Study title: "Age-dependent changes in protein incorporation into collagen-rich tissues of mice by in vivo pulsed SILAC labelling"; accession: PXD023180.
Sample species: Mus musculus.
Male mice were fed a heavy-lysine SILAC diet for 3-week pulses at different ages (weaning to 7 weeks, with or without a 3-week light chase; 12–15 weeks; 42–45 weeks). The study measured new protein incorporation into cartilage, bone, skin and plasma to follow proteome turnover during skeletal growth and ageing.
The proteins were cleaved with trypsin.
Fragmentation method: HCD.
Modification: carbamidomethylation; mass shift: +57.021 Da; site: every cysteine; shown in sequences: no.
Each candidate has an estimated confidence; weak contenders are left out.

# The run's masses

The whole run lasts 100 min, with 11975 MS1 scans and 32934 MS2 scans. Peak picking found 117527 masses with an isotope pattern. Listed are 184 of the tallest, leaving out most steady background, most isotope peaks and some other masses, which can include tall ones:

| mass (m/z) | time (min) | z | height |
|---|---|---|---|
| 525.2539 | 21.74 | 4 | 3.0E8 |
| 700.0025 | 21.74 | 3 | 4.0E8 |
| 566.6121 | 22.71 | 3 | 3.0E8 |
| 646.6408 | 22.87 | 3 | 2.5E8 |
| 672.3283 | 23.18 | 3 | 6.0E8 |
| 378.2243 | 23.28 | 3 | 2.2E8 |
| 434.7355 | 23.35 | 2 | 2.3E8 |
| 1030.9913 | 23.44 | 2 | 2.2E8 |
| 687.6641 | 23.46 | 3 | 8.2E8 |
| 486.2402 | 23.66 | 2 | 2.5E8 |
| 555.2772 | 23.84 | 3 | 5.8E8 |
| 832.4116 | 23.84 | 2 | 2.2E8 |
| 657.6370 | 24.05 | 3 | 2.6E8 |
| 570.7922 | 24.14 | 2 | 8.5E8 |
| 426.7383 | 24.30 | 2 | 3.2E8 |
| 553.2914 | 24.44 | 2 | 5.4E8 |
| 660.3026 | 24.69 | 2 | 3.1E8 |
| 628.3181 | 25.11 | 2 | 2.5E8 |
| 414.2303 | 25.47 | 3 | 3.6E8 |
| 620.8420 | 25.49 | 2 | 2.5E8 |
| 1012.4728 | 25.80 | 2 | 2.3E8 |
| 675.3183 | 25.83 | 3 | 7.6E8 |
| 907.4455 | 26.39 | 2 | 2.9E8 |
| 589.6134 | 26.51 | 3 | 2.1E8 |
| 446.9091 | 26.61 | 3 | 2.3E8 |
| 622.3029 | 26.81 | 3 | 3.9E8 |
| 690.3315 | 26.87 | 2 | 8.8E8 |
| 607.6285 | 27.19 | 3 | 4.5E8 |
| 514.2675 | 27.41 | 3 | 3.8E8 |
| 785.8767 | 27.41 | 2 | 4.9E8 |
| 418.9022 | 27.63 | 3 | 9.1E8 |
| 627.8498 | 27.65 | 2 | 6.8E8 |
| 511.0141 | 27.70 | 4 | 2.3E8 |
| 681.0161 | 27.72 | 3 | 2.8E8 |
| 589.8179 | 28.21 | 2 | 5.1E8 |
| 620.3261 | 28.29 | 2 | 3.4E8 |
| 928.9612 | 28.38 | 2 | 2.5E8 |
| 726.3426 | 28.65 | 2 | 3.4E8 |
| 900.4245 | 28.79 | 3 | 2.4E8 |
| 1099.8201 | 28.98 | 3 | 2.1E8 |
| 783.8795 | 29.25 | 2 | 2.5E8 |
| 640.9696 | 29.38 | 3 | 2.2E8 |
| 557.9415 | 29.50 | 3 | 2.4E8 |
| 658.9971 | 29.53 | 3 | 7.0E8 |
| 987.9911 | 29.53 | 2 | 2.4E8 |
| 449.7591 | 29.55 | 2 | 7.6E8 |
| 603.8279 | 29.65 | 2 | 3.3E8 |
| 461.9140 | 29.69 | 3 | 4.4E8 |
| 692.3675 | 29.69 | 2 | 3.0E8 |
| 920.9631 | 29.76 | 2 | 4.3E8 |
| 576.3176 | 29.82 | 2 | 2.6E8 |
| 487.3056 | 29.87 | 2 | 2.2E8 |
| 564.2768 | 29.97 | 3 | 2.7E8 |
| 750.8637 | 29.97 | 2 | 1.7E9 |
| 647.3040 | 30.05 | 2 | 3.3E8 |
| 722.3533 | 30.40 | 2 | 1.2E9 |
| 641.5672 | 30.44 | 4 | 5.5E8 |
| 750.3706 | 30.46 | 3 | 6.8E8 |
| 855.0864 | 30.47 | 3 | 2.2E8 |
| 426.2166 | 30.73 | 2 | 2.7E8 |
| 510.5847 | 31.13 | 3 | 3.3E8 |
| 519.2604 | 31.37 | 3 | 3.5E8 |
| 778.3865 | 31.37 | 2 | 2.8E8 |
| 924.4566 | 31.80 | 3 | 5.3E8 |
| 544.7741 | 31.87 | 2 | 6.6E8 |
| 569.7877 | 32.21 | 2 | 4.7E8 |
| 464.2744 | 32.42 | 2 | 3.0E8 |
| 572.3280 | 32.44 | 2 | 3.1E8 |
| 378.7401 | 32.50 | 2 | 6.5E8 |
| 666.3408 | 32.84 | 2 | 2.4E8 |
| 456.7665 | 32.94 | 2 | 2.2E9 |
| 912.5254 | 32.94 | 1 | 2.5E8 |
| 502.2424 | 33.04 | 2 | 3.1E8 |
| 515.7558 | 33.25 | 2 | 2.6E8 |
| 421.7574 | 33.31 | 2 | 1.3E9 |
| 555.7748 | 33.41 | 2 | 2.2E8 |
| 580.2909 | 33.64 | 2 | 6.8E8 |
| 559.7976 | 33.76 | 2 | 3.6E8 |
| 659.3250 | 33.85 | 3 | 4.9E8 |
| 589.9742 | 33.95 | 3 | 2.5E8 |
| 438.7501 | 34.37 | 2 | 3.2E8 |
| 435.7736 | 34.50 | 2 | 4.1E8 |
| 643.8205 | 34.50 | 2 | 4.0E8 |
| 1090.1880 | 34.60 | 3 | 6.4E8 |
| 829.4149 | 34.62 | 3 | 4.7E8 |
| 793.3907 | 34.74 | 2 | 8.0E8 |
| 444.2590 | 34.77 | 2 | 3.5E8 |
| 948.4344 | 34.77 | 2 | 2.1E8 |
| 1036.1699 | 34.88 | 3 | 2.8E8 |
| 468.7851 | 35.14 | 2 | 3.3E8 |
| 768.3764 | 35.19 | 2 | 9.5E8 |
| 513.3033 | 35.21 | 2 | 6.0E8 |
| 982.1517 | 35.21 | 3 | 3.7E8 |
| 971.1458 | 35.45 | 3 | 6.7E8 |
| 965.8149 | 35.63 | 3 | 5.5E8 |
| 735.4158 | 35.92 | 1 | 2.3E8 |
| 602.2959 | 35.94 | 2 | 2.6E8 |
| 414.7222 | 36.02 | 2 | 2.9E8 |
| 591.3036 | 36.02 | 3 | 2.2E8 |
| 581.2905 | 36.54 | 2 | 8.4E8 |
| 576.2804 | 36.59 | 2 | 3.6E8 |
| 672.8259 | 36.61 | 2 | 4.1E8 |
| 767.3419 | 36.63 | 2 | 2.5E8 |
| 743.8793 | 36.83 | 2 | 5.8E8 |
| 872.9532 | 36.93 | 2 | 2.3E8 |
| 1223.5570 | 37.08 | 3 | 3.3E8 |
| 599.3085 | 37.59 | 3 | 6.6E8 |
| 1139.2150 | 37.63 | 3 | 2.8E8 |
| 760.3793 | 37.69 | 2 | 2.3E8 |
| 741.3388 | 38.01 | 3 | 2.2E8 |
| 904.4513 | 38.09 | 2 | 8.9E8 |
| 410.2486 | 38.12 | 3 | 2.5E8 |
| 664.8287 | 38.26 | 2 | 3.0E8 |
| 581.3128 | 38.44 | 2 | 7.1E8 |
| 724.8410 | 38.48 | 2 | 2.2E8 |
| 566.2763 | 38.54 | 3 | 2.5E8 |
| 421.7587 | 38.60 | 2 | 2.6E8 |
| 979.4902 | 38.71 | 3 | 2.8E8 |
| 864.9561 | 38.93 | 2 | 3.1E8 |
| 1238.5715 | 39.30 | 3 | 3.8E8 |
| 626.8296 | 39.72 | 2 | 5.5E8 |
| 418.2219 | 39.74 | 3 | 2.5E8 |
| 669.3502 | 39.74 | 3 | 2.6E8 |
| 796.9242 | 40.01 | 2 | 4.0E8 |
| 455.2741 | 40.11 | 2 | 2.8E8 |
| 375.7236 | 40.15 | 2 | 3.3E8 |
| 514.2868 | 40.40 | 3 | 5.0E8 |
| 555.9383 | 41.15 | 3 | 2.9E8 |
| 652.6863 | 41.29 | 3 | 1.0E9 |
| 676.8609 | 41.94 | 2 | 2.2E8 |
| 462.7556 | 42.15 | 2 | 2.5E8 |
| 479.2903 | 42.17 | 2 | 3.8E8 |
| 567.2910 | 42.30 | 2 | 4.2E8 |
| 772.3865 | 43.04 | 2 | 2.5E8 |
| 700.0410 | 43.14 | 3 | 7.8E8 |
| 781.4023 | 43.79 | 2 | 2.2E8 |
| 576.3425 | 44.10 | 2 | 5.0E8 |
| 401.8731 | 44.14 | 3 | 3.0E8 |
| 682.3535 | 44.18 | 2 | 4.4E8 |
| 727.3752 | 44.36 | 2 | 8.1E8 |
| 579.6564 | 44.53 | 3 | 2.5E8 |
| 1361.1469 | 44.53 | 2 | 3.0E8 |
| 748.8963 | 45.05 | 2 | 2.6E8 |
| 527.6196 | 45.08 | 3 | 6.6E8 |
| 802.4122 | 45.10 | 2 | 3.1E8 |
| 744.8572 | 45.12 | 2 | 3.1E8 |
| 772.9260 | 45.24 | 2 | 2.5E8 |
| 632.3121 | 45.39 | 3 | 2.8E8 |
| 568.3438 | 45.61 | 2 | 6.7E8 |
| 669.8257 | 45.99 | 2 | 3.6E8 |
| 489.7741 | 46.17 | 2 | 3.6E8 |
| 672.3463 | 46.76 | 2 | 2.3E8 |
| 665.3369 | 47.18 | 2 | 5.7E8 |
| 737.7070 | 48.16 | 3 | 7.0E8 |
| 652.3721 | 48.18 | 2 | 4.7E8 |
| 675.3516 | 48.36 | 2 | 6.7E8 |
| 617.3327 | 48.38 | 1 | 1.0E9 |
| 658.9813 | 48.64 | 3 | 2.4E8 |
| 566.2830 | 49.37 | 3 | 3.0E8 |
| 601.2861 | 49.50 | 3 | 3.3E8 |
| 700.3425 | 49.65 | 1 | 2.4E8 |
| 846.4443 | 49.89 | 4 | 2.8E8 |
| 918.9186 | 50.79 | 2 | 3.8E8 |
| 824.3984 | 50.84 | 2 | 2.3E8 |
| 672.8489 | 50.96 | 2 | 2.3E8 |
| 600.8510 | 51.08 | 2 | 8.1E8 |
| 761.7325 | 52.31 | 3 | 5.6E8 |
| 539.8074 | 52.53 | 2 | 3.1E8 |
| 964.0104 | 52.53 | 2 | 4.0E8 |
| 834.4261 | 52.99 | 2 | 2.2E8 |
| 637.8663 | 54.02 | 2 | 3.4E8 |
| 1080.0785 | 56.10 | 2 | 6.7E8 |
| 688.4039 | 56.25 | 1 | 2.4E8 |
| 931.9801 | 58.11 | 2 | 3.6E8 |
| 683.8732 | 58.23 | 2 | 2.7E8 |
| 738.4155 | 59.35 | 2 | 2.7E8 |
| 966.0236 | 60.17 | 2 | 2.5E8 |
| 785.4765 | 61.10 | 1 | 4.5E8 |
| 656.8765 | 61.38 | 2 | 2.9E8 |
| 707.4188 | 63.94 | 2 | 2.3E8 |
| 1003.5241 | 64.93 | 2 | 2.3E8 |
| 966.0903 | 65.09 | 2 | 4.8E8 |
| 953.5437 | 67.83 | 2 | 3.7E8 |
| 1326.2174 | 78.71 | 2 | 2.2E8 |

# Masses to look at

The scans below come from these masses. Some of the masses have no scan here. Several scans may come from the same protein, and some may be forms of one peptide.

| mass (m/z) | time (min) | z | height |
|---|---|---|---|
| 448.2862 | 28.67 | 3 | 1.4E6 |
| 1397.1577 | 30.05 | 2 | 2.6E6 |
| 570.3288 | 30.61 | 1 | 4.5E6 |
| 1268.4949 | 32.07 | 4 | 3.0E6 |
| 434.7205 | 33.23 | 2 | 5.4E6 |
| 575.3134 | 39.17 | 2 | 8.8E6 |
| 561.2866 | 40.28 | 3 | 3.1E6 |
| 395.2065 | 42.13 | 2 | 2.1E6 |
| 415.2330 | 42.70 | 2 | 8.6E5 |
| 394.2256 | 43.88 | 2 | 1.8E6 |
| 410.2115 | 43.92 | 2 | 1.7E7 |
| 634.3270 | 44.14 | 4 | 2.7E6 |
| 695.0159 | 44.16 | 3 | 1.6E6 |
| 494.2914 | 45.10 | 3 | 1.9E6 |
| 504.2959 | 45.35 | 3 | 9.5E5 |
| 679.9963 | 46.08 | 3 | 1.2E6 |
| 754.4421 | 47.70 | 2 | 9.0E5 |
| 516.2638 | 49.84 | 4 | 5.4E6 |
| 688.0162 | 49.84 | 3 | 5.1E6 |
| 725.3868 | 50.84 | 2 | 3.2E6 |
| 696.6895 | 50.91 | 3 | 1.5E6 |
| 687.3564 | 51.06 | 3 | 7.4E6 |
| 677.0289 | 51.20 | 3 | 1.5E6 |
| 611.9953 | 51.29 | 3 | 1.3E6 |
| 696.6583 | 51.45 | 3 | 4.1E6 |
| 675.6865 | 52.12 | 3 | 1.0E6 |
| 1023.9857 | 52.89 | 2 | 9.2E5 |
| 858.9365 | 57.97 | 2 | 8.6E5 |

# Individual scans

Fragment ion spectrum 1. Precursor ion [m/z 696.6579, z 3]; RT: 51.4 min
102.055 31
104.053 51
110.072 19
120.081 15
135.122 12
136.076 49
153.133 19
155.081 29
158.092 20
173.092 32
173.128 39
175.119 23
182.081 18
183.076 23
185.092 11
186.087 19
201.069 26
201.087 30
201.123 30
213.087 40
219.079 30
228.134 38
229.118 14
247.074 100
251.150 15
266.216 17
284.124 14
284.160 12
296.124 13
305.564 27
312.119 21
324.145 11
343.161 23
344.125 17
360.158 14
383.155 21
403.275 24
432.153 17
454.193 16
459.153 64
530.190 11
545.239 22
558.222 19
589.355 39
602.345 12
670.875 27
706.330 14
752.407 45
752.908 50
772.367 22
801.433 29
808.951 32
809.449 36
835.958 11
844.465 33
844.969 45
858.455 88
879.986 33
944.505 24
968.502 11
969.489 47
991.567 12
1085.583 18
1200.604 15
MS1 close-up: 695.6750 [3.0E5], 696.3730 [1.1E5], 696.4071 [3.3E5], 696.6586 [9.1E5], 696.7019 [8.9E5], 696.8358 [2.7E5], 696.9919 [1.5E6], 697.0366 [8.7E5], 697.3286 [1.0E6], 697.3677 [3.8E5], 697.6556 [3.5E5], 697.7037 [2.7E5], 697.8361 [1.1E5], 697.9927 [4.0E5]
Fragment annotation: 153.133 is y1; 266.216 is y2; 403.275 is y3; 589.355 is y4; 801.433 is y6; 858.455 is y7; 1085.583 is y9; 1200.604 is y10; 772.367 is y13(2+); 247.074 is b2; 360.158 is b3; 545.239 is b5; 135.122 is y1-18; 968.502 is y8-18; 969.489 is y8-17; 219.079 is a2; 284.124 is int(APD); 343.161 is int(DIN); 344.125 is int(PDM); 459.153 is int(PDMD); 558.222 is int(PDMDV); 104.053 is imm. M; 110.072 is imm. H
Matches: {"MDINAPDMDVQGPDWHLK[+6.0201]": 0.99}
Source protein: AHNAK nucleoprotein (Ahnak, E9Q616)

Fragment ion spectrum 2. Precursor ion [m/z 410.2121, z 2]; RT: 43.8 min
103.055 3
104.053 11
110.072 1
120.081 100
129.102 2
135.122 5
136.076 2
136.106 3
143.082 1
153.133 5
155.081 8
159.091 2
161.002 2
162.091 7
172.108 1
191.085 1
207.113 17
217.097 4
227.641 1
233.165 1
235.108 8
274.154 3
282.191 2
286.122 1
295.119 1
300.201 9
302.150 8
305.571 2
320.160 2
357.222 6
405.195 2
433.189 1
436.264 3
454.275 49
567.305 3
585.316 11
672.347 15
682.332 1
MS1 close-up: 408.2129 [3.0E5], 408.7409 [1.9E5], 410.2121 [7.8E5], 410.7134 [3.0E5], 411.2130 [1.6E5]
Fragment annotation: 153.133 is y1; 300.201 is y2; 357.222 is y3; 454.275 is y4; 227.641 is y4(2+); 585.316 is y5; 672.347 is y6; 235.108 is b2; 135.122 is y1-18; 136.106 is y1-17; 282.191 is y2-18; 436.264 is y4-18; 217.097 is b2-18; 207.113 is a2; 155.081 is int(PG); 286.122 is int(MPG); 302.150 is int(PGF); 433.189 is int(MPGF); 104.053 is imm. M; 120.081 is imm. F
Matches: {"FSMPGFK[+6.0201]": 0.99}
Source protein: AHNAK nucleoprotein (Ahnak, E9Q616)

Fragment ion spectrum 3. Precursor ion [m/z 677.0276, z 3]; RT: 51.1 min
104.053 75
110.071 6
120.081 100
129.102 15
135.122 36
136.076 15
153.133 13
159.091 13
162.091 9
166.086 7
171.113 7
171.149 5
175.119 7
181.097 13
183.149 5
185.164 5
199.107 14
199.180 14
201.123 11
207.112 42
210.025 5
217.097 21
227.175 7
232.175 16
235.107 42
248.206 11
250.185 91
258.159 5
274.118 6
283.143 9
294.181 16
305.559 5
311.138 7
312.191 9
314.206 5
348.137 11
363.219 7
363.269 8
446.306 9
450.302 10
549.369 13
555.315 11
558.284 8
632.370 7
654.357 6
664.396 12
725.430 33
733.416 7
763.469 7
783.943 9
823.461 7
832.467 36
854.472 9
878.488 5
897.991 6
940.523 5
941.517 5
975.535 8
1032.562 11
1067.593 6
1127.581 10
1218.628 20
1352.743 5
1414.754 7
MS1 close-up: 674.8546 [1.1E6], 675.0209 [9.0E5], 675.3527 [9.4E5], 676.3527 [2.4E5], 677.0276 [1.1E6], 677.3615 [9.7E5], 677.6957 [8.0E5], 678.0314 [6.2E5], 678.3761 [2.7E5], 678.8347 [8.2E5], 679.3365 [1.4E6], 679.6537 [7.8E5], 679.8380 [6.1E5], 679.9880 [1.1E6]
Fragment annotation: 153.133 is y1; 250.185 is y2; 363.269 is y3; 450.302 is y4; 549.369 is y5; 664.396 is y6; 763.469 is y7; 878.488 is y8; 975.535 is y9; 1032.562 is y10; 1218.628 is y12; 1352.743 is y13; 733.416 is y14(2+); 783.943 is y15(2+); 832.467 is y16(2+); 555.315 is y16(3+); 897.991 is y17(2+); 235.107 is b2; 135.122 is y1-18; 232.175 is y2-18; 823.461 is y16-18(2+); 217.097 is b2-18; 348.137 is b3-18; 207.112 is a2; 171.113 is int(PT-28); 181.097 is int(PT-18); 199.107 is int(PT); 201.123 is int(SL); 248.206 is int(LK[+6.0201]); 294.181 is int(PTL-18); 312.191 is int(PTL); 446.306 is int(PTLK[+6.0201]); 632.370 is int(PTLK[+6.0201]GE); 104.053 is imm. M; 120.081 is imm. F
Matches: {"FSMPTLK[+6.0201]GEGPDVDVSLPK[+6.0201]": 0.99}
Source protein: AHNAK nucleoprotein (Ahnak, E9Q616)

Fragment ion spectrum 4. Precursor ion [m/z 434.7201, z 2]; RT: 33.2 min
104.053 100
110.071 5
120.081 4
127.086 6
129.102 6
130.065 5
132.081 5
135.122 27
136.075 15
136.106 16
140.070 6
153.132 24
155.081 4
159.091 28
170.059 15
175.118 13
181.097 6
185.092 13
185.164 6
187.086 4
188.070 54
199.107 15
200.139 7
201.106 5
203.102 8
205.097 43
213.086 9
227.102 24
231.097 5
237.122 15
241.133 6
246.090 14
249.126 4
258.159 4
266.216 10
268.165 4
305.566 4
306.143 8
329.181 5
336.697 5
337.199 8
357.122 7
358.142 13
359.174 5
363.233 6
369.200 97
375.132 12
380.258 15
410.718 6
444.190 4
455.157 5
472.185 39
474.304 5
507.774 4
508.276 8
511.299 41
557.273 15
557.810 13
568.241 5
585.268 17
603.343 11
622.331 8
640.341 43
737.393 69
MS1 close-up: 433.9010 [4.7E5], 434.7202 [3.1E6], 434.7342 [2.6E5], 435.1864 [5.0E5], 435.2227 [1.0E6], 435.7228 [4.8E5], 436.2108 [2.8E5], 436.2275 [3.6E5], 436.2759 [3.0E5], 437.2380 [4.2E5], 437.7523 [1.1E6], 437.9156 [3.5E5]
Fragment annotation: 153.132 is y1; 266.216 is y2; 380.258 is y3; 511.299 is y4; 640.341 is y5; 737.393 is y6; 369.200 is y6(2+); 358.142 is b3; 135.122 is y1-18; 136.106 is y1-17; 363.233 is y3-17; 622.331 is y5-18; 201.106 is a2; 199.107 is int(PE-28); 227.102 is int(PE); 246.090 is int(MN); 357.122 is int(EMN-18); 359.174 is int(MNI); 375.132 is int(EMN); 472.185 is int(PEMN); 585.268 is int(PEMNI); 104.053 is imm. M
Matches: {"MPEMNIK[+6.0201]": 0.99}
Source protein: AHNAK nucleoprotein (Ahnak, E9Q616)

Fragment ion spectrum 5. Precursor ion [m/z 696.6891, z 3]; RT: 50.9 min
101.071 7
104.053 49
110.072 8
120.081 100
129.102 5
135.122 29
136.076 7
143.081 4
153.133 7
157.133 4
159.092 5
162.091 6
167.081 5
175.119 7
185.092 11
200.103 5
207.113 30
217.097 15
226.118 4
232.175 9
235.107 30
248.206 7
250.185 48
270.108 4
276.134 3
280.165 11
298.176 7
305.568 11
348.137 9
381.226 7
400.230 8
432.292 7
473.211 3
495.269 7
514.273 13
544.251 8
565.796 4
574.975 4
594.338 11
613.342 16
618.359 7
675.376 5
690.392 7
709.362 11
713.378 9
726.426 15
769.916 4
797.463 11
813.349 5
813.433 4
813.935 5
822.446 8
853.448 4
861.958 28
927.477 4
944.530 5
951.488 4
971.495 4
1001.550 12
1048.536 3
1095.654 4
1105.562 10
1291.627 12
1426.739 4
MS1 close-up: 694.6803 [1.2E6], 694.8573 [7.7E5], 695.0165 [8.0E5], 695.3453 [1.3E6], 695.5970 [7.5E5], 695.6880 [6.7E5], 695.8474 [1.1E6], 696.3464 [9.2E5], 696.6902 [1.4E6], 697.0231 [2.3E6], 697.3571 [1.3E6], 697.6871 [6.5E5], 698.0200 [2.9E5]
Fragment annotation: 153.133 is y1; 250.185 is y2; 381.226 is y3; 495.269 is y4; 594.338 is y5; 709.362 is y6; 822.446 is y7; 951.488 is y8; 1048.536 is y9; 1105.562 is y10; 1291.627 is y12; 713.378 is y13(2+); 769.916 is y14(2+); 813.433 is y15(2+); 861.958 is y16(2+); 574.975 is y16(3+); 927.477 is y17(2+); 235.107 is b2; 135.122 is y1-18; 232.175 is y2-18; 853.448 is y16-17(2+); 217.097 is b2-18; 348.137 is b3-18; 207.113 is a2; 167.081 is int(PS-18); 185.092 is int(PS); 248.206 is int(LK[+6.0201]); 280.165 is int(PSL-18); 298.176 is int(PSL); 432.292 is int(PSLK[+6.0201]); 618.359 is int(PSLK[+6.0201]GE); 104.053 is imm. M; 120.081 is imm. F; 813.935 is y15(2+) iso1
Matches: {"FSMPSLK[+6.0201]GEGPELDVNMPK[+6.0201]": 0.99}
Source protein: AHNAK nucleoprotein (Ahnak, E9Q616)

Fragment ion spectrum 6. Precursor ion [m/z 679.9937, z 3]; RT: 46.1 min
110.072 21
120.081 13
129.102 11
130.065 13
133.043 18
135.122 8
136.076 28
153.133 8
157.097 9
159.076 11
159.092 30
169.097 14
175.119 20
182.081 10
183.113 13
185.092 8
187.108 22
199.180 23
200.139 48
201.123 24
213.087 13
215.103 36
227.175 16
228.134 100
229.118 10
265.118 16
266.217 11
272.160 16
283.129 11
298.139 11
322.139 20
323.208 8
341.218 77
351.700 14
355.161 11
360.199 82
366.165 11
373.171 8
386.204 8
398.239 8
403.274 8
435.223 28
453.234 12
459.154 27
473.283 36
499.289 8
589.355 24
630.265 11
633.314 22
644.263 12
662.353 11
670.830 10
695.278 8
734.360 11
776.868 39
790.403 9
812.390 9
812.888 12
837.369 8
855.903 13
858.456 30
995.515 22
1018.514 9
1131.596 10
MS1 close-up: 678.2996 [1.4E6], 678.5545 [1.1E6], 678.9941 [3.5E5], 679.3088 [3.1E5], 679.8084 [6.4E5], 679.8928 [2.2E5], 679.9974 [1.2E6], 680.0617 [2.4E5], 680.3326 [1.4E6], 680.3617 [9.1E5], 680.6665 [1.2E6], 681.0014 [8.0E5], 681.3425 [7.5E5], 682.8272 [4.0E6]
Fragment annotation: 153.133 is y1; 266.217 is y2; 403.274 is y3; 589.355 is y4; 858.456 is y7; 995.515 is y8; 670.830 is y11(2+); 776.868 is y13(2+); 812.390 is y14(2+); 855.903 is y15(2+); 215.103 is b2; 135.122 is y1-18; 187.108 is a2; 272.160 is int(ISA); 459.154 is int(PDMD); 695.278 is int(PDMDVH); 110.072 is imm. H; 159.092 is imm. W; 812.888 is y14(2+) iso1
Matches: {"VDISAPDMDVHGPDWHLK[+6.0201]": 0.90}
Source protein: AHNAK nucleoprotein (Ahnak, E9Q616)

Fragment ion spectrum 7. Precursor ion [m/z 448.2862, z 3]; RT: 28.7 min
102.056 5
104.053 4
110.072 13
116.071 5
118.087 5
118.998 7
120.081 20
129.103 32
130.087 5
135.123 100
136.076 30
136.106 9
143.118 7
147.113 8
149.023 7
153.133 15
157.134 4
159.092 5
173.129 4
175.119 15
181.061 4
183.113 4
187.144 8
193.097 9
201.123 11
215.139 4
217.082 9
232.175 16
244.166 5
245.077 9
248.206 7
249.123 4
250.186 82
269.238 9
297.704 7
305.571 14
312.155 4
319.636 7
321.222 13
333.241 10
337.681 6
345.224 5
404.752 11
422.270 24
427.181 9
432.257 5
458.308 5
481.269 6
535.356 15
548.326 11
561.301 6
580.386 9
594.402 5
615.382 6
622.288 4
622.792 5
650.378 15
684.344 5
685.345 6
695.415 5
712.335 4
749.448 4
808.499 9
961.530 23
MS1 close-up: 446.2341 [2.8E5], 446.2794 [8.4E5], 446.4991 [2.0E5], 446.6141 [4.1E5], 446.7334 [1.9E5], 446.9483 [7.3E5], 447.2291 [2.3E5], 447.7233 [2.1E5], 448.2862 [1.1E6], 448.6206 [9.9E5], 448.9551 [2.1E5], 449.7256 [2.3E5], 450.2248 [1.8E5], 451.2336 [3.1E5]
Fragment annotation: 153.133 is y1; 250.186 is y2; 321.222 is y3; 422.270 is y4; 535.356 is y5; 650.378 is y6; 749.448 is y7; 961.530 is y9; 481.269 is y9(2+); 548.326 is y10(2+); 615.382 is y11(2+); 248.206 is b2; 594.402 is b5; 297.704 is b5(2+); 808.499 is b7; 404.752 is b7(2+); 135.123 is y1-18; 136.106 is y1-17; 232.175 is y2-18; 312.155 is int(PDV); 427.181 is int(PDVD)
Matches: {"LK[+6.0201]K[+6.0201]PDVDITAPK[+6.0201]": 0.99}
Source protein: AHNAK nucleoprotein (Ahnak, E9Q616)

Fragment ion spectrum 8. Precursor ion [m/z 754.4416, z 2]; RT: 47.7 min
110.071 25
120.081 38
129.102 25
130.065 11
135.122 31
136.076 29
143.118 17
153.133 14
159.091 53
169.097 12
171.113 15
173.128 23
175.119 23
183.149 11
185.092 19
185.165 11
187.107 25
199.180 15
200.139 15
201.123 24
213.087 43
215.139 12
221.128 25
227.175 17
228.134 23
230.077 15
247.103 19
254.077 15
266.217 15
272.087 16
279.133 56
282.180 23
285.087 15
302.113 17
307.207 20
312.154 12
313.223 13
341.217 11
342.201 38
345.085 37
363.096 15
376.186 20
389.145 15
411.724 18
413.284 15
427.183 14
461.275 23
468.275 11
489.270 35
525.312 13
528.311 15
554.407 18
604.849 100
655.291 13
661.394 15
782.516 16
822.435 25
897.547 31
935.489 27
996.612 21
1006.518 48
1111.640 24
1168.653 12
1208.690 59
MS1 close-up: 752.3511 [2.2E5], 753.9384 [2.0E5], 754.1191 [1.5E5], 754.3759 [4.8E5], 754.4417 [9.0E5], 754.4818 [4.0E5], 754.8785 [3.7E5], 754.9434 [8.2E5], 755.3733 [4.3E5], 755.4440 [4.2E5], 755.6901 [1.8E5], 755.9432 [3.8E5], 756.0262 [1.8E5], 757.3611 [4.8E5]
Fragment annotation: 153.133 is y1; 307.207 is y3; 554.407 is y5; 782.516 is y7; 897.547 is y8; 996.612 is y9; 1111.640 is y10; 1208.690 is y11; 604.849 is y11(2+); 661.394 is y12(2+); 187.107 is b2; 135.122 is y1-18; 169.097 is b2-18; 282.180 is b3-18; 312.154 is int(PDV); 342.201 is int(LDL); 427.183 is int(PDVD); 655.291 is int(PDVDLD)
Matches: {"VSLPDVDLDLK[+6.0201]GPK[+6.0201]": 0.99}
Source protein: AHNAK nucleoprotein (Ahnak, E9Q616)

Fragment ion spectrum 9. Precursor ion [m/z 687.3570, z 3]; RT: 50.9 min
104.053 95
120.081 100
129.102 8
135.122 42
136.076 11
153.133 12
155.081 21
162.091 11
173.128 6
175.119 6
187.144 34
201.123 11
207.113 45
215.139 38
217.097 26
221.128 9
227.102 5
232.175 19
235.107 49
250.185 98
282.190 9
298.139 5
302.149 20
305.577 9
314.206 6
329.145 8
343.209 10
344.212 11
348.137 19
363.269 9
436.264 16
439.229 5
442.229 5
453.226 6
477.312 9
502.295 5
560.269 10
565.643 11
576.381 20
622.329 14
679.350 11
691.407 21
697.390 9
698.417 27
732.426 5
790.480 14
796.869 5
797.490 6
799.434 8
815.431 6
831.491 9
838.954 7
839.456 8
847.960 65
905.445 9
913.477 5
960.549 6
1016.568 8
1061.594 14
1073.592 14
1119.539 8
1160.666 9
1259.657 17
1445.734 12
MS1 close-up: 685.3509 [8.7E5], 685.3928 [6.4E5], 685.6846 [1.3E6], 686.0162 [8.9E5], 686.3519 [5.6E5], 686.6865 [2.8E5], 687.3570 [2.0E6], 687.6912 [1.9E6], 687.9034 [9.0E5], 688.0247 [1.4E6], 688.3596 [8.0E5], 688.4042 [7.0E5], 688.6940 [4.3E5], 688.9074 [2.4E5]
Against scan 2, the neutral mass is about 1240.64 Da heavier. Recurring here: that scan's b2 and y1. Shifted by that mass, divided by the ion's charge: scan 2's y4(2+) to 847.960 (y16(2+) here).
Fragment annotation: 153.133 is y1; 250.185 is y2; 363.269 is y3; 477.312 is y4; 576.381 is y5; 691.407 is y6; 790.480 is y7; 1016.568 is y9; 1073.592 is y10; 1259.657 is y12; 697.390 is y13(2+); 799.434 is y15(2+); 847.960 is y16(2+); 565.643 is y16(3+); 913.477 is y17(2+); 235.107 is b2; 135.122 is y1-18; 232.175 is y2-18; 838.954 is y16-18(2+); 217.097 is b2-18; 348.137 is b3-18; 207.113 is a2; 155.081 is int(PG); 227.102 is int(PE); 282.190 is int(FK[+6.0201]); 302.149 is int(PGF); 329.145 is int(DVN); 436.264 is int(PGFK[+6.0201]); 442.229 is int(DVNL); 622.329 is int(PGFK[+6.0201]GE); 104.053 is imm. M; 120.081 is imm. F; 839.456 is y16-18(2+) iso1
Matches: {"FSMPGFK[+6.0201]GEGPEVDVNLPK[+6.0201]": 0.99}
Source protein: AHNAK nucleoprotein (Ahnak, E9Q616)

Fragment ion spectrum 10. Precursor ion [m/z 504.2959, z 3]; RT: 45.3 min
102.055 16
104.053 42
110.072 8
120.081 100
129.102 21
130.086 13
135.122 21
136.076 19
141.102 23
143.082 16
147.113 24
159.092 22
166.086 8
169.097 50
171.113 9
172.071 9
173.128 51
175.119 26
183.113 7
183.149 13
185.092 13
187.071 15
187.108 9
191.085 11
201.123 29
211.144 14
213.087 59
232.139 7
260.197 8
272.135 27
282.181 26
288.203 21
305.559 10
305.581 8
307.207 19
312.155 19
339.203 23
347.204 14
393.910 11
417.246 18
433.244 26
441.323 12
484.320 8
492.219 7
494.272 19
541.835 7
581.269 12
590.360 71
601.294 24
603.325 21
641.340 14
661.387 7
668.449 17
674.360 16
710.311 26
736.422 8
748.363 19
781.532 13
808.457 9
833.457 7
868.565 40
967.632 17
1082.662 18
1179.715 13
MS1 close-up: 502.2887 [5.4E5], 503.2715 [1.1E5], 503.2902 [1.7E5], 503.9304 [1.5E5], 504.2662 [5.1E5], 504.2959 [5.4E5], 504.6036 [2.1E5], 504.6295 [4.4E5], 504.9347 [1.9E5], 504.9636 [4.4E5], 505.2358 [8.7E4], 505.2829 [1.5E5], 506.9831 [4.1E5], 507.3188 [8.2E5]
Fragment annotation: 307.207 is y3; 441.323 is y4; 668.449 is y6; 781.532 is y7; 868.565 is y8; 967.632 is y9; 484.320 is y9(2+); 1082.662 is y10; 541.835 is y10(2+); 1179.715 is y11; 590.360 is y11(2+); 393.910 is y11(3+); 201.123 is b2; 135.122 is y1-18; 183.113 is b2-18; 173.128 is a2; 312.155 is int(PDV); 104.053 is imm. M
Matches: {"ISMPDVSLNLK[+6.0201]GPK[+6.0201]": 0.99}
Source protein: AHNAK nucleoprotein (Ahnak, E9Q616)

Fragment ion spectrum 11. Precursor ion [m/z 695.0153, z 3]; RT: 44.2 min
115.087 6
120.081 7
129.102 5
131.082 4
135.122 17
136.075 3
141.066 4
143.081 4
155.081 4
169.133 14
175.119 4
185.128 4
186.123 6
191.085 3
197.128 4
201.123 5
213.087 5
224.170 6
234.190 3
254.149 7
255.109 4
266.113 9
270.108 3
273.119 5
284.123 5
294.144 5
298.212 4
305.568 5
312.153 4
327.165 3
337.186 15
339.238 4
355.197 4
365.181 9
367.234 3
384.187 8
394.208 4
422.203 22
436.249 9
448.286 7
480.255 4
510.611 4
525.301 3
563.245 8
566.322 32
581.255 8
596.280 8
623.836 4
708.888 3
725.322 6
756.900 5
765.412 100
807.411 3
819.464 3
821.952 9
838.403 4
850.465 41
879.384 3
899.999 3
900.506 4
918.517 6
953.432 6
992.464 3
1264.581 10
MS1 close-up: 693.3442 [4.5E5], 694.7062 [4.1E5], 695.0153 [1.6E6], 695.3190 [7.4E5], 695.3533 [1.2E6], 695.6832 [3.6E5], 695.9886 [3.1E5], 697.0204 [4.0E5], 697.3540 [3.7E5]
Fragment annotation: 224.170 is y2; 436.249 is y4; 596.280 is y5; 725.322 is y6; 838.403 is y7; 953.432 is y8; 1264.581 is y11; 273.119 is b3; 819.464 is b8; 135.122 is y1-18; 141.066 is b2-18; 255.109 is b3-18; 131.082 is a2
Matches: {"GTNVDVK[+6.0201]VPDVDLECPDAK[+6.0201]": 0.90}
Source protein: AHNAK nucleoprotein (Ahnak, E9Q616)

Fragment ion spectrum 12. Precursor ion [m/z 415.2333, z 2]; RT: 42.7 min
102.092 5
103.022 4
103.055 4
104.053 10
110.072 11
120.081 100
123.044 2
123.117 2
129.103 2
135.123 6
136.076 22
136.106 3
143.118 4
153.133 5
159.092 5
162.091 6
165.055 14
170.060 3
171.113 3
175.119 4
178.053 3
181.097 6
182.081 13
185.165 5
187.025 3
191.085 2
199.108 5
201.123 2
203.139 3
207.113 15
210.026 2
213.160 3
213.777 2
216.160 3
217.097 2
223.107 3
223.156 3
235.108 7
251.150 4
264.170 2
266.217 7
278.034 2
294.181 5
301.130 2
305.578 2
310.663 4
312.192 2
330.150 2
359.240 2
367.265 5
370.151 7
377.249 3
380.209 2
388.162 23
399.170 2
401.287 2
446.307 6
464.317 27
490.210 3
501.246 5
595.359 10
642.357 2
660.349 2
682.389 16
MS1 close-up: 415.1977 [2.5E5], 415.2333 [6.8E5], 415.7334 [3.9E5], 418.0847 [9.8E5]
Fragment annotation: 153.133 is y1; 266.217 is y2; 367.265 is y3; 464.317 is y4; 595.359 is y5; 682.389 is y6; 235.108 is b2; 135.123 is y1-18; 136.106 is y1-17; 446.307 is y4-18; 217.097 is b2-18; 207.113 is a2; 171.113 is int(PT-28); 181.097 is int(PT-18); 199.108 is int(PT); 294.181 is int(PTL-18); 312.192 is int(PTL); 330.150 is int(MPT); 104.053 is imm. M; 120.081 is imm. F
Matches: {"FSMPTLK[+6.0201]": 0.99}
Source protein: AHNAK nucleoprotein (Ahnak, E9Q616)

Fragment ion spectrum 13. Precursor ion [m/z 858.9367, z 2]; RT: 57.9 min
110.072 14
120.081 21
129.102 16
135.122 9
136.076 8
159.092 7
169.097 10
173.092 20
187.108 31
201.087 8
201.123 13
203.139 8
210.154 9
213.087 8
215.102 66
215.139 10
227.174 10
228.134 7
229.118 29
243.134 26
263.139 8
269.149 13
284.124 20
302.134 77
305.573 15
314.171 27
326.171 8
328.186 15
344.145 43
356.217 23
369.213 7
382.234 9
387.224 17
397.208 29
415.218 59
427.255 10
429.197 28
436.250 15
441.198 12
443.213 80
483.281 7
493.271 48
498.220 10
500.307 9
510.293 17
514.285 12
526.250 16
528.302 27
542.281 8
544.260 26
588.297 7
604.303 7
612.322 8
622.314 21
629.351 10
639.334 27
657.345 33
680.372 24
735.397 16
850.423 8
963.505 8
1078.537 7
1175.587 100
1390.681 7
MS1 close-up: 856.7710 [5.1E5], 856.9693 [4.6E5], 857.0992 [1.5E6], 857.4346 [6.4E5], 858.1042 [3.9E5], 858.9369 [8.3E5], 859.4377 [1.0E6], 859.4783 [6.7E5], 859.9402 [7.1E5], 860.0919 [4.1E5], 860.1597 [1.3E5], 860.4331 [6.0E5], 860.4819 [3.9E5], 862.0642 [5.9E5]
Fragment annotation: 210.154 is y2; 436.250 is y4; 493.271 is y5; 622.314 is y6; 735.397 is y7; 850.423 is y8; 963.505 is y9; 1078.537 is y10; 1175.587 is y11; 588.297 is y11(2+); 215.102 is b2; 328.186 is b3; 443.213 is b4; 542.281 is b5; 639.334 is b6; 135.122 is y1-18; 604.303 is y6-18; 187.108 is a2; 415.218 is a4; 514.285 is a5; 284.124 is int(EGP); 326.171 is int(PDL); 344.145 is int(DID); 397.208 is int(IEGP); 441.198 is int(PDLD)
Matches: {"VDIDVPDLDIEGPEGK[+6.0201]": 0.99}
Source protein: AHNAK nucleoprotein (Ahnak, E9Q616)

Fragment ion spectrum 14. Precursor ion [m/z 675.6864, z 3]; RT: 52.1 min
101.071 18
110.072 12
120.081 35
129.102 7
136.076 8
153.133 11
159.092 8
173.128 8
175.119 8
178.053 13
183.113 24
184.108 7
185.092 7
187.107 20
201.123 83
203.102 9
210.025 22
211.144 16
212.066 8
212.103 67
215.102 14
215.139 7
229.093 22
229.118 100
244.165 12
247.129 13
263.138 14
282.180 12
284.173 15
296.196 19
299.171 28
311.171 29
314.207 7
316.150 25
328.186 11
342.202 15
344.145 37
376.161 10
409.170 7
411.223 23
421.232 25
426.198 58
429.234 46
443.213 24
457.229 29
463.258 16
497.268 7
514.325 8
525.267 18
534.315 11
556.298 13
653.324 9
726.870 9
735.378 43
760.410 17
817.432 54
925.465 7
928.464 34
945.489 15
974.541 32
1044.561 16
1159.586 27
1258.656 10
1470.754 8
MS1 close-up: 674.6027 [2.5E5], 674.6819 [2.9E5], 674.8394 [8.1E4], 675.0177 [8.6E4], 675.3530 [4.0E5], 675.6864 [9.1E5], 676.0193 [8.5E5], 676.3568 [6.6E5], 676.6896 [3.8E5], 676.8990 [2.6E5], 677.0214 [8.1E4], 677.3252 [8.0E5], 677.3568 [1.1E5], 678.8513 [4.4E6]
Fragment annotation: 153.133 is y1; 284.173 is y2; 421.232 is y3; 534.315 is y4; 760.410 is y6; 817.432 is y7; 945.489 is y8; 1044.561 is y9; 1159.586 is y10; 1258.656 is y11; 735.378 is y13(2+); 229.118 is b2; 342.202 is b3; 457.229 is b4; 556.298 is b5; 928.464 is y8-17; 726.870 is y13-17(2+); 201.123 is a2; 314.207 is a3; 429.234 is a4; 184.108 is int(PN-28); 187.107 is int(DV-28); 212.103 is int(PN); 215.102 is int(DV); 311.171 is int(VPN); 328.186 is int(IDV); 344.145 is int(DID); 426.198 is int(DVPN); 443.213 is int(DIDV); 525.267 is int(PNVDV); 653.324 is int(PNVDVQ); 101.071 is imm. Q; 110.072 is imm. H
Matches: {"LDIDVPNVDVQGPELHMK[+6.0201]": 0.99}
Source protein: AHNAK nucleoprotein (Ahnak, E9Q616)

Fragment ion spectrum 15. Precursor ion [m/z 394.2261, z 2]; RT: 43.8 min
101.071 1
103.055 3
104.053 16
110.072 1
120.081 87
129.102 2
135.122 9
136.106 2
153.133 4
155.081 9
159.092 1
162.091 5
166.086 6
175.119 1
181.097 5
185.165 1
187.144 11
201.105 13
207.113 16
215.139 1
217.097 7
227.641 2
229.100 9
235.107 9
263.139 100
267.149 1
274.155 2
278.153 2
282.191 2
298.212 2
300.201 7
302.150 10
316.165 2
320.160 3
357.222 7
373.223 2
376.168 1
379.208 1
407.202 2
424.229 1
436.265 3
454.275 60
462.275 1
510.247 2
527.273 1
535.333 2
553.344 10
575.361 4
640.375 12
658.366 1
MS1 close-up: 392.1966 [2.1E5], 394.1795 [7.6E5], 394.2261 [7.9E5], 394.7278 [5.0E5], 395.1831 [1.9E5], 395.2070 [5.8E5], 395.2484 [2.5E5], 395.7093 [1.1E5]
Fragment annotation: 153.133 is y1; 300.201 is y2; 357.222 is y3; 454.275 is y4; 227.641 is y4(2+); 553.344 is y5; 640.375 is y6; 235.107 is b2; 135.122 is y1-18; 136.106 is y1-17; 282.191 is y2-18; 436.265 is y4-18; 217.097 is b2-18; 316.165 is b3-18; 207.113 is a2; 155.081 is int(PG); 302.150 is int(PGF); 120.081 is imm. F
Matches: {"FSVPGFK[+6.0201]": 0.99}
Source protein: AHNAK nucleoprotein (Ahnak, E9Q616)

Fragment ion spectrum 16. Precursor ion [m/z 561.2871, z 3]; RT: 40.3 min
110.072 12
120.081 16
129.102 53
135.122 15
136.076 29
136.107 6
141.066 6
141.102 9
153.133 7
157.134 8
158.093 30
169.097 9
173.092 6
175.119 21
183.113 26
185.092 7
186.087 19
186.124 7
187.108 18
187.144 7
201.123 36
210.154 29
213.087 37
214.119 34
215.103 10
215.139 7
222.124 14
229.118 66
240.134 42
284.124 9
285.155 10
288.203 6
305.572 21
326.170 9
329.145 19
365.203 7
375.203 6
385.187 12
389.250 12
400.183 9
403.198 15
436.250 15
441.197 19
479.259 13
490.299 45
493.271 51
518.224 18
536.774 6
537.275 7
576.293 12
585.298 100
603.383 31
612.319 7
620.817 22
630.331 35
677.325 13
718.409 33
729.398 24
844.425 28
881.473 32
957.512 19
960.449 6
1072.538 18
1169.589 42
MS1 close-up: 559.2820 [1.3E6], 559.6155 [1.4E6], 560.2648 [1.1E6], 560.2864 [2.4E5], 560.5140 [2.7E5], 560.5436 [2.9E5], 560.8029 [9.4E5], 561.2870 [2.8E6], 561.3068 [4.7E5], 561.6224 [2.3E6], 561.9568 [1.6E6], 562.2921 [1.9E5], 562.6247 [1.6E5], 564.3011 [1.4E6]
Fragment annotation: 153.133 is y1; 210.154 is y2; 436.250 is y4; 493.271 is y5; 630.331 is y6; 729.398 is y7; 365.203 is y7(2+); 844.425 is y8; 957.512 is y9; 479.259 is y9(2+); 1072.538 is y10; 536.774 is y10(2+); 1169.589 is y11; 585.298 is y11(2+); 620.817 is y12(2+); 229.118 is b2; 135.122 is y1-18; 136.107 is y1-17; 612.319 is y6-18; 576.293 is y11-18(2+); 201.123 is a2; 141.102 is int(AP-28); 158.093 is int(NA-28); 169.097 is int(AP); 185.092 is int(PD-28); 186.087 is int(NA); 186.124 is int(VN-28); 187.108 is int(DV-28); 213.087 is int(PD); 214.119 is int(VN); 215.103 is int(DV); 284.124 is int(APD); 285.155 is int(VNA); 326.170 is int(PDI); 329.145 is int(DVN); 400.183 is int(DVNA); 441.197 is int(PDID); 677.325 is int(PDIDVH); 110.072 is imm. H; 537.275 is y10(2+) iso1
Matches: {"LDVNAPDIDVHGPEGK[+6.0201]": 0.99}
Source protein: AHNAK nucleoprotein (Ahnak, E9Q616)

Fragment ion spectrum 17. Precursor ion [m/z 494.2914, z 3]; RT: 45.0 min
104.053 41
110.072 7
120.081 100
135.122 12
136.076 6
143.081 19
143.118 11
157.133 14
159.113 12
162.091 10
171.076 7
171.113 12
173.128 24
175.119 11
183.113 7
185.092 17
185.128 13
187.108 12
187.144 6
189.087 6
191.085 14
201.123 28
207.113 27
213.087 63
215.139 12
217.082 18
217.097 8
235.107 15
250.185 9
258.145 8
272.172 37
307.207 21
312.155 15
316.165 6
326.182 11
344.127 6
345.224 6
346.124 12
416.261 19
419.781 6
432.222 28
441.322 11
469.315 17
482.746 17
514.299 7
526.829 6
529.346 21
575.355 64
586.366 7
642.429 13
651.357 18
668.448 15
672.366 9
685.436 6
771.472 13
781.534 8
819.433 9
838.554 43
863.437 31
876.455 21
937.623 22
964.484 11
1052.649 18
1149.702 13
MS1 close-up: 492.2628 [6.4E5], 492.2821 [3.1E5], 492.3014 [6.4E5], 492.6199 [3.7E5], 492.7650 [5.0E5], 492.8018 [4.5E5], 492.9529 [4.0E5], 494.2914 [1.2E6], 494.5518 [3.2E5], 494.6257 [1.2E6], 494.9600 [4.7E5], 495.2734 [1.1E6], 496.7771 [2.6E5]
Fragment annotation: 250.185 is y2; 307.207 is y3; 441.322 is y4; 668.448 is y6; 781.534 is y7; 838.554 is y8; 419.781 is y8(2+); 937.623 is y9; 469.315 is y9(2+); 1052.649 is y10; 526.829 is y10(2+); 1149.702 is y11; 575.355 is y11(2+); 201.123 is b2; 135.122 is y1-18; 183.113 is b2-18; 173.128 is a2; 312.155 is int(PDV); 344.127 is int(MPD); 104.053 is imm. M
Matches: {"ISMPDVGLNLK[+6.0201]GPK[+6.0201]": 0.99}
Source protein: AHNAK nucleoprotein (Ahnak, E9Q616)

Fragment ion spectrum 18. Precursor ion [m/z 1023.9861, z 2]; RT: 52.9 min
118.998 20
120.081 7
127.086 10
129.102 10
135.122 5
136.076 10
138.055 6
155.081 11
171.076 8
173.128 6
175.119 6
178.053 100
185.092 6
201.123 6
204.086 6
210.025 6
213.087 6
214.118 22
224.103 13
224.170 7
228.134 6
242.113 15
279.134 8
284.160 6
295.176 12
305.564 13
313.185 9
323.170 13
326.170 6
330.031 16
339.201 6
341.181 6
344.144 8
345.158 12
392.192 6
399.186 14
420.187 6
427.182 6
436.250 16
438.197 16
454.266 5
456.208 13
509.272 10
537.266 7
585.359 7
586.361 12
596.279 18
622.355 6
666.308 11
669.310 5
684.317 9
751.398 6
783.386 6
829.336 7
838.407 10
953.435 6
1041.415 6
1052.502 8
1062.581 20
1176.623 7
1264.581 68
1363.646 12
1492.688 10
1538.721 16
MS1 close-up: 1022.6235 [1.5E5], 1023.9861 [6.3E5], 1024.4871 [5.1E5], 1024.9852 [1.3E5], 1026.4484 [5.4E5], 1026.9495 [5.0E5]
Fragment annotation: 224.170 is y2; 339.201 is y3; 436.250 is y4; 596.279 is y5; 838.407 is y7; 953.435 is y8; 1052.502 is y9; 1264.581 is y11; 1363.646 is y12; 1492.688 is y13; 155.081 is b2; 242.113 is b3; 341.181 is b4; 456.208 is b5; 684.317 is b7; 783.386 is b8; 135.122 is y1-18; 224.103 is b3-18; 323.170 is b4-18; 438.197 is b5-18; 537.266 is b6-18; 666.308 is b7-18; 127.086 is a2; 214.118 is a3; 313.185 is a4; 185.092 is int(PS); 213.087 is int(PD); 284.160 is int(PSV); 326.170 is int(EVP); 344.144 is int(DVE); 399.186 is int(PSVD); 427.182 is int(PDVD); 669.310 is int(PDVDLE)
Matches: {"GPSVDVEVPDVDLECPDAK[+6.0201]": 0.99}
Source protein: AHNAK nucleoprotein (Ahnak, E9Q616)

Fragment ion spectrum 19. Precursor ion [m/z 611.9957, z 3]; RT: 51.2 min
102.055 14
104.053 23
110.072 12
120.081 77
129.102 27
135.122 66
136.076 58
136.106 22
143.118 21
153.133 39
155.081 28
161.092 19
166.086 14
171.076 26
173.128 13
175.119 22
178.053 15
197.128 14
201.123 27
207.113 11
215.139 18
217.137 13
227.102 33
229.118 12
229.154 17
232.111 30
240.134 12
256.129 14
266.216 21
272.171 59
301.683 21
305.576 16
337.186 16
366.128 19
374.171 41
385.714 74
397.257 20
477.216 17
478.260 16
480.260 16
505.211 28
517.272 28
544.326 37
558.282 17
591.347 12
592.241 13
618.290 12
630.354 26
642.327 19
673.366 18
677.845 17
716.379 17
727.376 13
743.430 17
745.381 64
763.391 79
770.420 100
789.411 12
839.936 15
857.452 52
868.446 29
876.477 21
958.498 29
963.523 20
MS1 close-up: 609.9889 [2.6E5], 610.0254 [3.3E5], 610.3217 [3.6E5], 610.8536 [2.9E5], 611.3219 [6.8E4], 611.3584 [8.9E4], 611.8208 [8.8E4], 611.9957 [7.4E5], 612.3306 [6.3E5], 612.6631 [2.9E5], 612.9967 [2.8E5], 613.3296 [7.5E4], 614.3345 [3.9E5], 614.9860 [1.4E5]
Fragment annotation: 153.133 is y1; 266.216 is y2; 397.257 is y3; 544.326 is y4; 673.366 is y5; 337.186 is y5(2+); 770.420 is y6; 385.714 is y6(2+); 857.452 is y7; 958.498 is y8; 763.391 is b7; 876.477 is b8; 135.122 is y1-18; 136.106 is y1-17; 517.272 is b5-18; 630.354 is b6-18; 745.381 is b7-18; 480.260 is b9-18(2+); 102.055 is a1; 197.128 is int(IT-18); 201.123 is int(DI-28); 215.139 is int(IT); 227.102 is int(PE); 229.118 is int(DI); 374.171 is int(PEF); 478.260 is int(K[+6.0201]DID); 505.211 is int(PEFM); 618.290 is int(PEFMI); 104.053 is imm. M; 120.081 is imm. F
Matches: {"EGVK[+6.0201]DIDITSPEFMIK[+6.0201]": 0.99}
Source protein: AHNAK nucleoprotein (Ahnak, E9Q616)

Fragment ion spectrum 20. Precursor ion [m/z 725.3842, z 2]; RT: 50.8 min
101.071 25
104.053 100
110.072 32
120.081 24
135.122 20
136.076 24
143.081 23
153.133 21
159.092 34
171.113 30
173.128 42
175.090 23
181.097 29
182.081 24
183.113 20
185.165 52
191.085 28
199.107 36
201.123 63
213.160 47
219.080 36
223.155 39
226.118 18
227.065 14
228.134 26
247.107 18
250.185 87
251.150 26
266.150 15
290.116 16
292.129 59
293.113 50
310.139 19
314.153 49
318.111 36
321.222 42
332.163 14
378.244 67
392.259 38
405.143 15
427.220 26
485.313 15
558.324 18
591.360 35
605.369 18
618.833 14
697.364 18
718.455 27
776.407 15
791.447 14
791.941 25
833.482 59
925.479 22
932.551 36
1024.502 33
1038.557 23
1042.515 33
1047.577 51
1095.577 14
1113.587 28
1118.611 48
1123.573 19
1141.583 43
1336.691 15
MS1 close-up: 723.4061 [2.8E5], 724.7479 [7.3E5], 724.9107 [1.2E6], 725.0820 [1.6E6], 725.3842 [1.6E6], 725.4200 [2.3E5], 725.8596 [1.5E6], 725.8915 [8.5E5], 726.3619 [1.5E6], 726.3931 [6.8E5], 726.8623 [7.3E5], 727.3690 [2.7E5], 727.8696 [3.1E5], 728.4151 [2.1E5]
Fragment annotation: 153.133 is y1; 250.185 is y2; 321.222 is y3; 392.259 is y4; 605.369 is y6; 718.455 is y7; 833.482 is y8; 932.551 is y9; 1047.577 is y10; 1118.611 is y11; 1336.691 is y13; 201.123 is b2; 332.163 is b3; 135.122 is y1-18; 183.113 is b2-18; 314.153 is b3-18; 173.128 is a2; 290.116 is int(SMA); 318.111 is int(MAD); 405.143 is int(SMAD); 104.053 is imm. M
Matches: {"ISMADVDLNVAAPK[+6.0201]": 0.90}
Source protein: AHNAK nucleoprotein (Ahnak, E9Q616)

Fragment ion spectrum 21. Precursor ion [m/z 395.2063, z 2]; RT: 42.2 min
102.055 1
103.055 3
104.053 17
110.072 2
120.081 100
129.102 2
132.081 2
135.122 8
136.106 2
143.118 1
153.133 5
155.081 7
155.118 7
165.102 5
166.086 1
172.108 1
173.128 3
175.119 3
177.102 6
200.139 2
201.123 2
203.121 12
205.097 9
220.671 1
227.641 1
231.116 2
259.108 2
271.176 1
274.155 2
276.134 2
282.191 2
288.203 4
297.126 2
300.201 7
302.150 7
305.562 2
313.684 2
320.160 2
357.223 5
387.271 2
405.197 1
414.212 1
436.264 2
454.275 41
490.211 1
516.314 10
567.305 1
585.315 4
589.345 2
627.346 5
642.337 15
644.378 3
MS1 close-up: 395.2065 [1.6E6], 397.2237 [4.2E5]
Fragment annotation: 153.133 is y1; 300.201 is y2; 357.223 is y3; 454.275 is y4; 227.641 is y4(2+); 585.315 is y5; 642.337 is y6; 205.097 is b2; 490.211 is b5; 135.122 is y1-18; 136.106 is y1-17; 282.191 is y2-18; 436.264 is y4-18; 177.102 is a2; 155.081 is int(PG); 302.150 is int(PGF); 104.053 is imm. M; 120.081 is imm. F
Matches: {"FGMPGFK[+6.0201]": 0.99}
Source protein: AHNAK nucleoprotein (Ahnak, E9Q616)

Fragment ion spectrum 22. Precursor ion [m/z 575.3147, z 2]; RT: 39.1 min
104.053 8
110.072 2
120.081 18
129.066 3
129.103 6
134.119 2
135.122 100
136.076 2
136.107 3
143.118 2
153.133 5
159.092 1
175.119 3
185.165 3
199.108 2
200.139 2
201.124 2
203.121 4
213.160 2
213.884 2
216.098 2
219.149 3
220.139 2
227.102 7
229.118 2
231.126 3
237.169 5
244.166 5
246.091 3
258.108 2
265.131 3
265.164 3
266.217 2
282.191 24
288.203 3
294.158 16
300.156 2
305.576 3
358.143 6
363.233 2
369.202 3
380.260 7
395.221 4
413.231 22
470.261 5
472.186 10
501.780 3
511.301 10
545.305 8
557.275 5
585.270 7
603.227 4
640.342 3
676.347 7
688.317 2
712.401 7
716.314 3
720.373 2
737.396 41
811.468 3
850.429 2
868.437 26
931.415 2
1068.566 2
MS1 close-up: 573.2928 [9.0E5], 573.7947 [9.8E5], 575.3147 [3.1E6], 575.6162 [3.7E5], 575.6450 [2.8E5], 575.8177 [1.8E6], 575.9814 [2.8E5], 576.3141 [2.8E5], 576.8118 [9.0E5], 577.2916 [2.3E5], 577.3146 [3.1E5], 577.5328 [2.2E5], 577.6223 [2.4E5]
Relative to scan 4, the neutral mass is about 281.19 Da heavier. The peaks in common include that scan's y1, y2, y3, y4, y5, y6 and y6(2+).
Fragment annotation: 153.133 is y1; 266.217 is y2; 380.260 is y3; 511.301 is y4; 640.342 is y5; 737.396 is y6; 369.202 is y6(2+); 868.437 is y7; 501.780 is y8(2+); 282.191 is b2; 413.231 is b3; 135.122 is y1-18; 136.107 is y1-17; 363.233 is y3-17; 720.373 is y6-17; 850.429 is y7-18; 265.164 is b2-17; 395.221 is b3-18; 199.108 is int(PE-28); 227.102 is int(PE); 246.091 is int(MN); 358.143 is int(MPE); 472.186 is int(PEMN); 585.270 is int(PEMNI); 104.053 is imm. M; 120.081 is imm. F
Matches: {"FK[+6.0201]MPEMNIK[+6.0201]": 0.99}
Source protein: AHNAK nucleoprotein (Ahnak, E9Q616)

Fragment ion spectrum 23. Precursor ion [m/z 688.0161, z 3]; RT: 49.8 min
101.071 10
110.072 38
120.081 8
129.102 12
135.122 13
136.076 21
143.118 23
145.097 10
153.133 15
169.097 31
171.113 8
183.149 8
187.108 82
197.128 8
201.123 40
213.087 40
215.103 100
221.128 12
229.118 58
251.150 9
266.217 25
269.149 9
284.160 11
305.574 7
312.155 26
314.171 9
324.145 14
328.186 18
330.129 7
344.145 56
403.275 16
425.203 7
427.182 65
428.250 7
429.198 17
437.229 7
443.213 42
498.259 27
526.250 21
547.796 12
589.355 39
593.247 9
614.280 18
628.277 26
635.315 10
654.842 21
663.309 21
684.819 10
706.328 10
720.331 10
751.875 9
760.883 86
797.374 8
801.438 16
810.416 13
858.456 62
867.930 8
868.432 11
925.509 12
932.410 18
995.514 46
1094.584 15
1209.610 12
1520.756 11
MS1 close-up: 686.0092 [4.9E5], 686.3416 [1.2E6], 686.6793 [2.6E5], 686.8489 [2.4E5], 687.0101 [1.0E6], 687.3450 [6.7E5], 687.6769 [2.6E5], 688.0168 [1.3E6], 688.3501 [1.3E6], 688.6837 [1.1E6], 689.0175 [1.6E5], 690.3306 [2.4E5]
Fragment annotation: 153.133 is y1; 266.217 is y2; 403.275 is y3; 589.355 is y4; 801.438 is y6; 858.456 is y7; 995.514 is y8; 498.259 is y8(2+); 1094.584 is y9; 547.796 is y9(2+); 1209.610 is y10; 654.842 is y11(2+); 1520.756 is y13; 760.883 is y13(2+); 810.416 is y14(2+); 867.930 is y15(2+); 215.103 is b2; 328.186 is b3; 443.213 is b4; 135.122 is y1-18; 751.875 is y13-18(2+); 425.203 is b4-18; 187.108 is a2; 197.128 is int(VP); 201.123 is int(DI-28); 213.087 is int(PD); 229.118 is int(DI); 251.150 is int(HL); 312.155 is int(DVP); 314.171 is int(VDV); 324.145 is int(WH); 330.129 is int(DVD); 344.145 is int(DID); 427.182 is int(DVPD); 429.198 is int(DVDV); 437.229 is int(WHL); 526.250 is int(PDVDV); 663.309 is int(PDVDVH); 110.072 is imm. H; 868.432 is y15(2+) iso1
Matches: {"VDIDVPDVDVHGPDWHLK[+6.0201]": 0.99}
Source protein: AHNAK nucleoprotein (Ahnak, E9Q616)

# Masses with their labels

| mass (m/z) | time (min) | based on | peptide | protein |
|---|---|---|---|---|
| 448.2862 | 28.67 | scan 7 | LK[+6.0201]K[+6.0201]PDVDITAPK[+6.0201] | Ahnak |
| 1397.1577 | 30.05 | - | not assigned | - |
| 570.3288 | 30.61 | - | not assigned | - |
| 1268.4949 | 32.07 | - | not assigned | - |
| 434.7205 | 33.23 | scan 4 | MPEMNIK[+6.0201] | Ahnak |
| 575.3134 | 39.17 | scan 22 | FK[+6.0201]MPEMNIK[+6.0201] | Ahnak |
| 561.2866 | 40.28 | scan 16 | LDVNAPDIDVHGPEGK[+6.0201] | Ahnak |
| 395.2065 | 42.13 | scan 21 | FGMPGFK[+6.0201] | Ahnak |
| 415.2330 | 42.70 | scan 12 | FSMPTLK[+6.0201] | Ahnak |
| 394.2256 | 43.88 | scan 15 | FSVPGFK[+6.0201] | Ahnak |
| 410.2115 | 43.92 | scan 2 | FSMPGFK[+6.0201] | Ahnak |
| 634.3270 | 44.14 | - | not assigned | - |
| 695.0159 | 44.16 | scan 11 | GTNVDVK[+6.0201]VPDVDLECPDAK[+6.0201] | Ahnak |
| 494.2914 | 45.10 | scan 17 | ISMPDVGLNLK[+6.0201]GPK[+6.0201] | Ahnak |
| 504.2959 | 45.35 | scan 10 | ISMPDVSLNLK[+6.0201]GPK[+6.0201] | Ahnak |
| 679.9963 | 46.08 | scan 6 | VDISAPDMDVHGPDWHLK[+6.0201] | Ahnak |
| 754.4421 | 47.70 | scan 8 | VSLPDVDLDLK[+6.0201]GPK[+6.0201] | Ahnak |
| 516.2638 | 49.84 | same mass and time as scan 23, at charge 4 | VDIDVPDVDVHGPDWHLK[+6.0201] | Ahnak |
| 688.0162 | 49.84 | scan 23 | VDIDVPDVDVHGPDWHLK[+6.0201] | Ahnak |
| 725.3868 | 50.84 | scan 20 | ISMADVDLNVAAPK[+6.0201] | Ahnak |
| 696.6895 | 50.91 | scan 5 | FSMPSLK[+6.0201]GEGPELDVNMPK[+6.0201] | Ahnak |
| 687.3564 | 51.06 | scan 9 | FSMPGFK[+6.0201]GEGPEVDVNLPK[+6.0201] | Ahnak |
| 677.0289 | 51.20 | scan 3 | FSMPTLK[+6.0201]GEGPDVDVSLPK[+6.0201] | Ahnak |
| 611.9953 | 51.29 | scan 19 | EGVK[+6.0201]DIDITSPEFMIK[+6.0201] | Ahnak |
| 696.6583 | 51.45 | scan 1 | MDINAPDMDVQGPDWHLK[+6.0201] | Ahnak |
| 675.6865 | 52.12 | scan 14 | LDIDVPNVDVQGPELHMK[+6.0201] | Ahnak |
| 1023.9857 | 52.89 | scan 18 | GPSVDVEVPDVDLECPDAK[+6.0201] | Ahnak |
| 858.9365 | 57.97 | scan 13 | VDIDVPDLDIEGPEGK[+6.0201] | Ahnak |

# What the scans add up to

- Scans 1, 2, 3, 4, 5, 6, 7, 8, 9, 10, 11, 12, 13, 14, 15, 16, 17, 18, 19, 20, 21, 22 and 23: 23 peptides of AHNAK nucleoprotein (Ahnak, E9Q616). These scans cover residues 169-184, 575-588, 756-762, 858-875, 884-890, 935-941, 1005-1023, 1066-1079, 1133-1151, 1261-1267, 1308-1316, 1359-1376, 1572-1585, 1698-1711, 1860-1875, 1931-1949, 1998-2016, 2606-2623, 2886-2904, 2988-3003, 3101-3112 and 4076-4093 of its 5656 residues.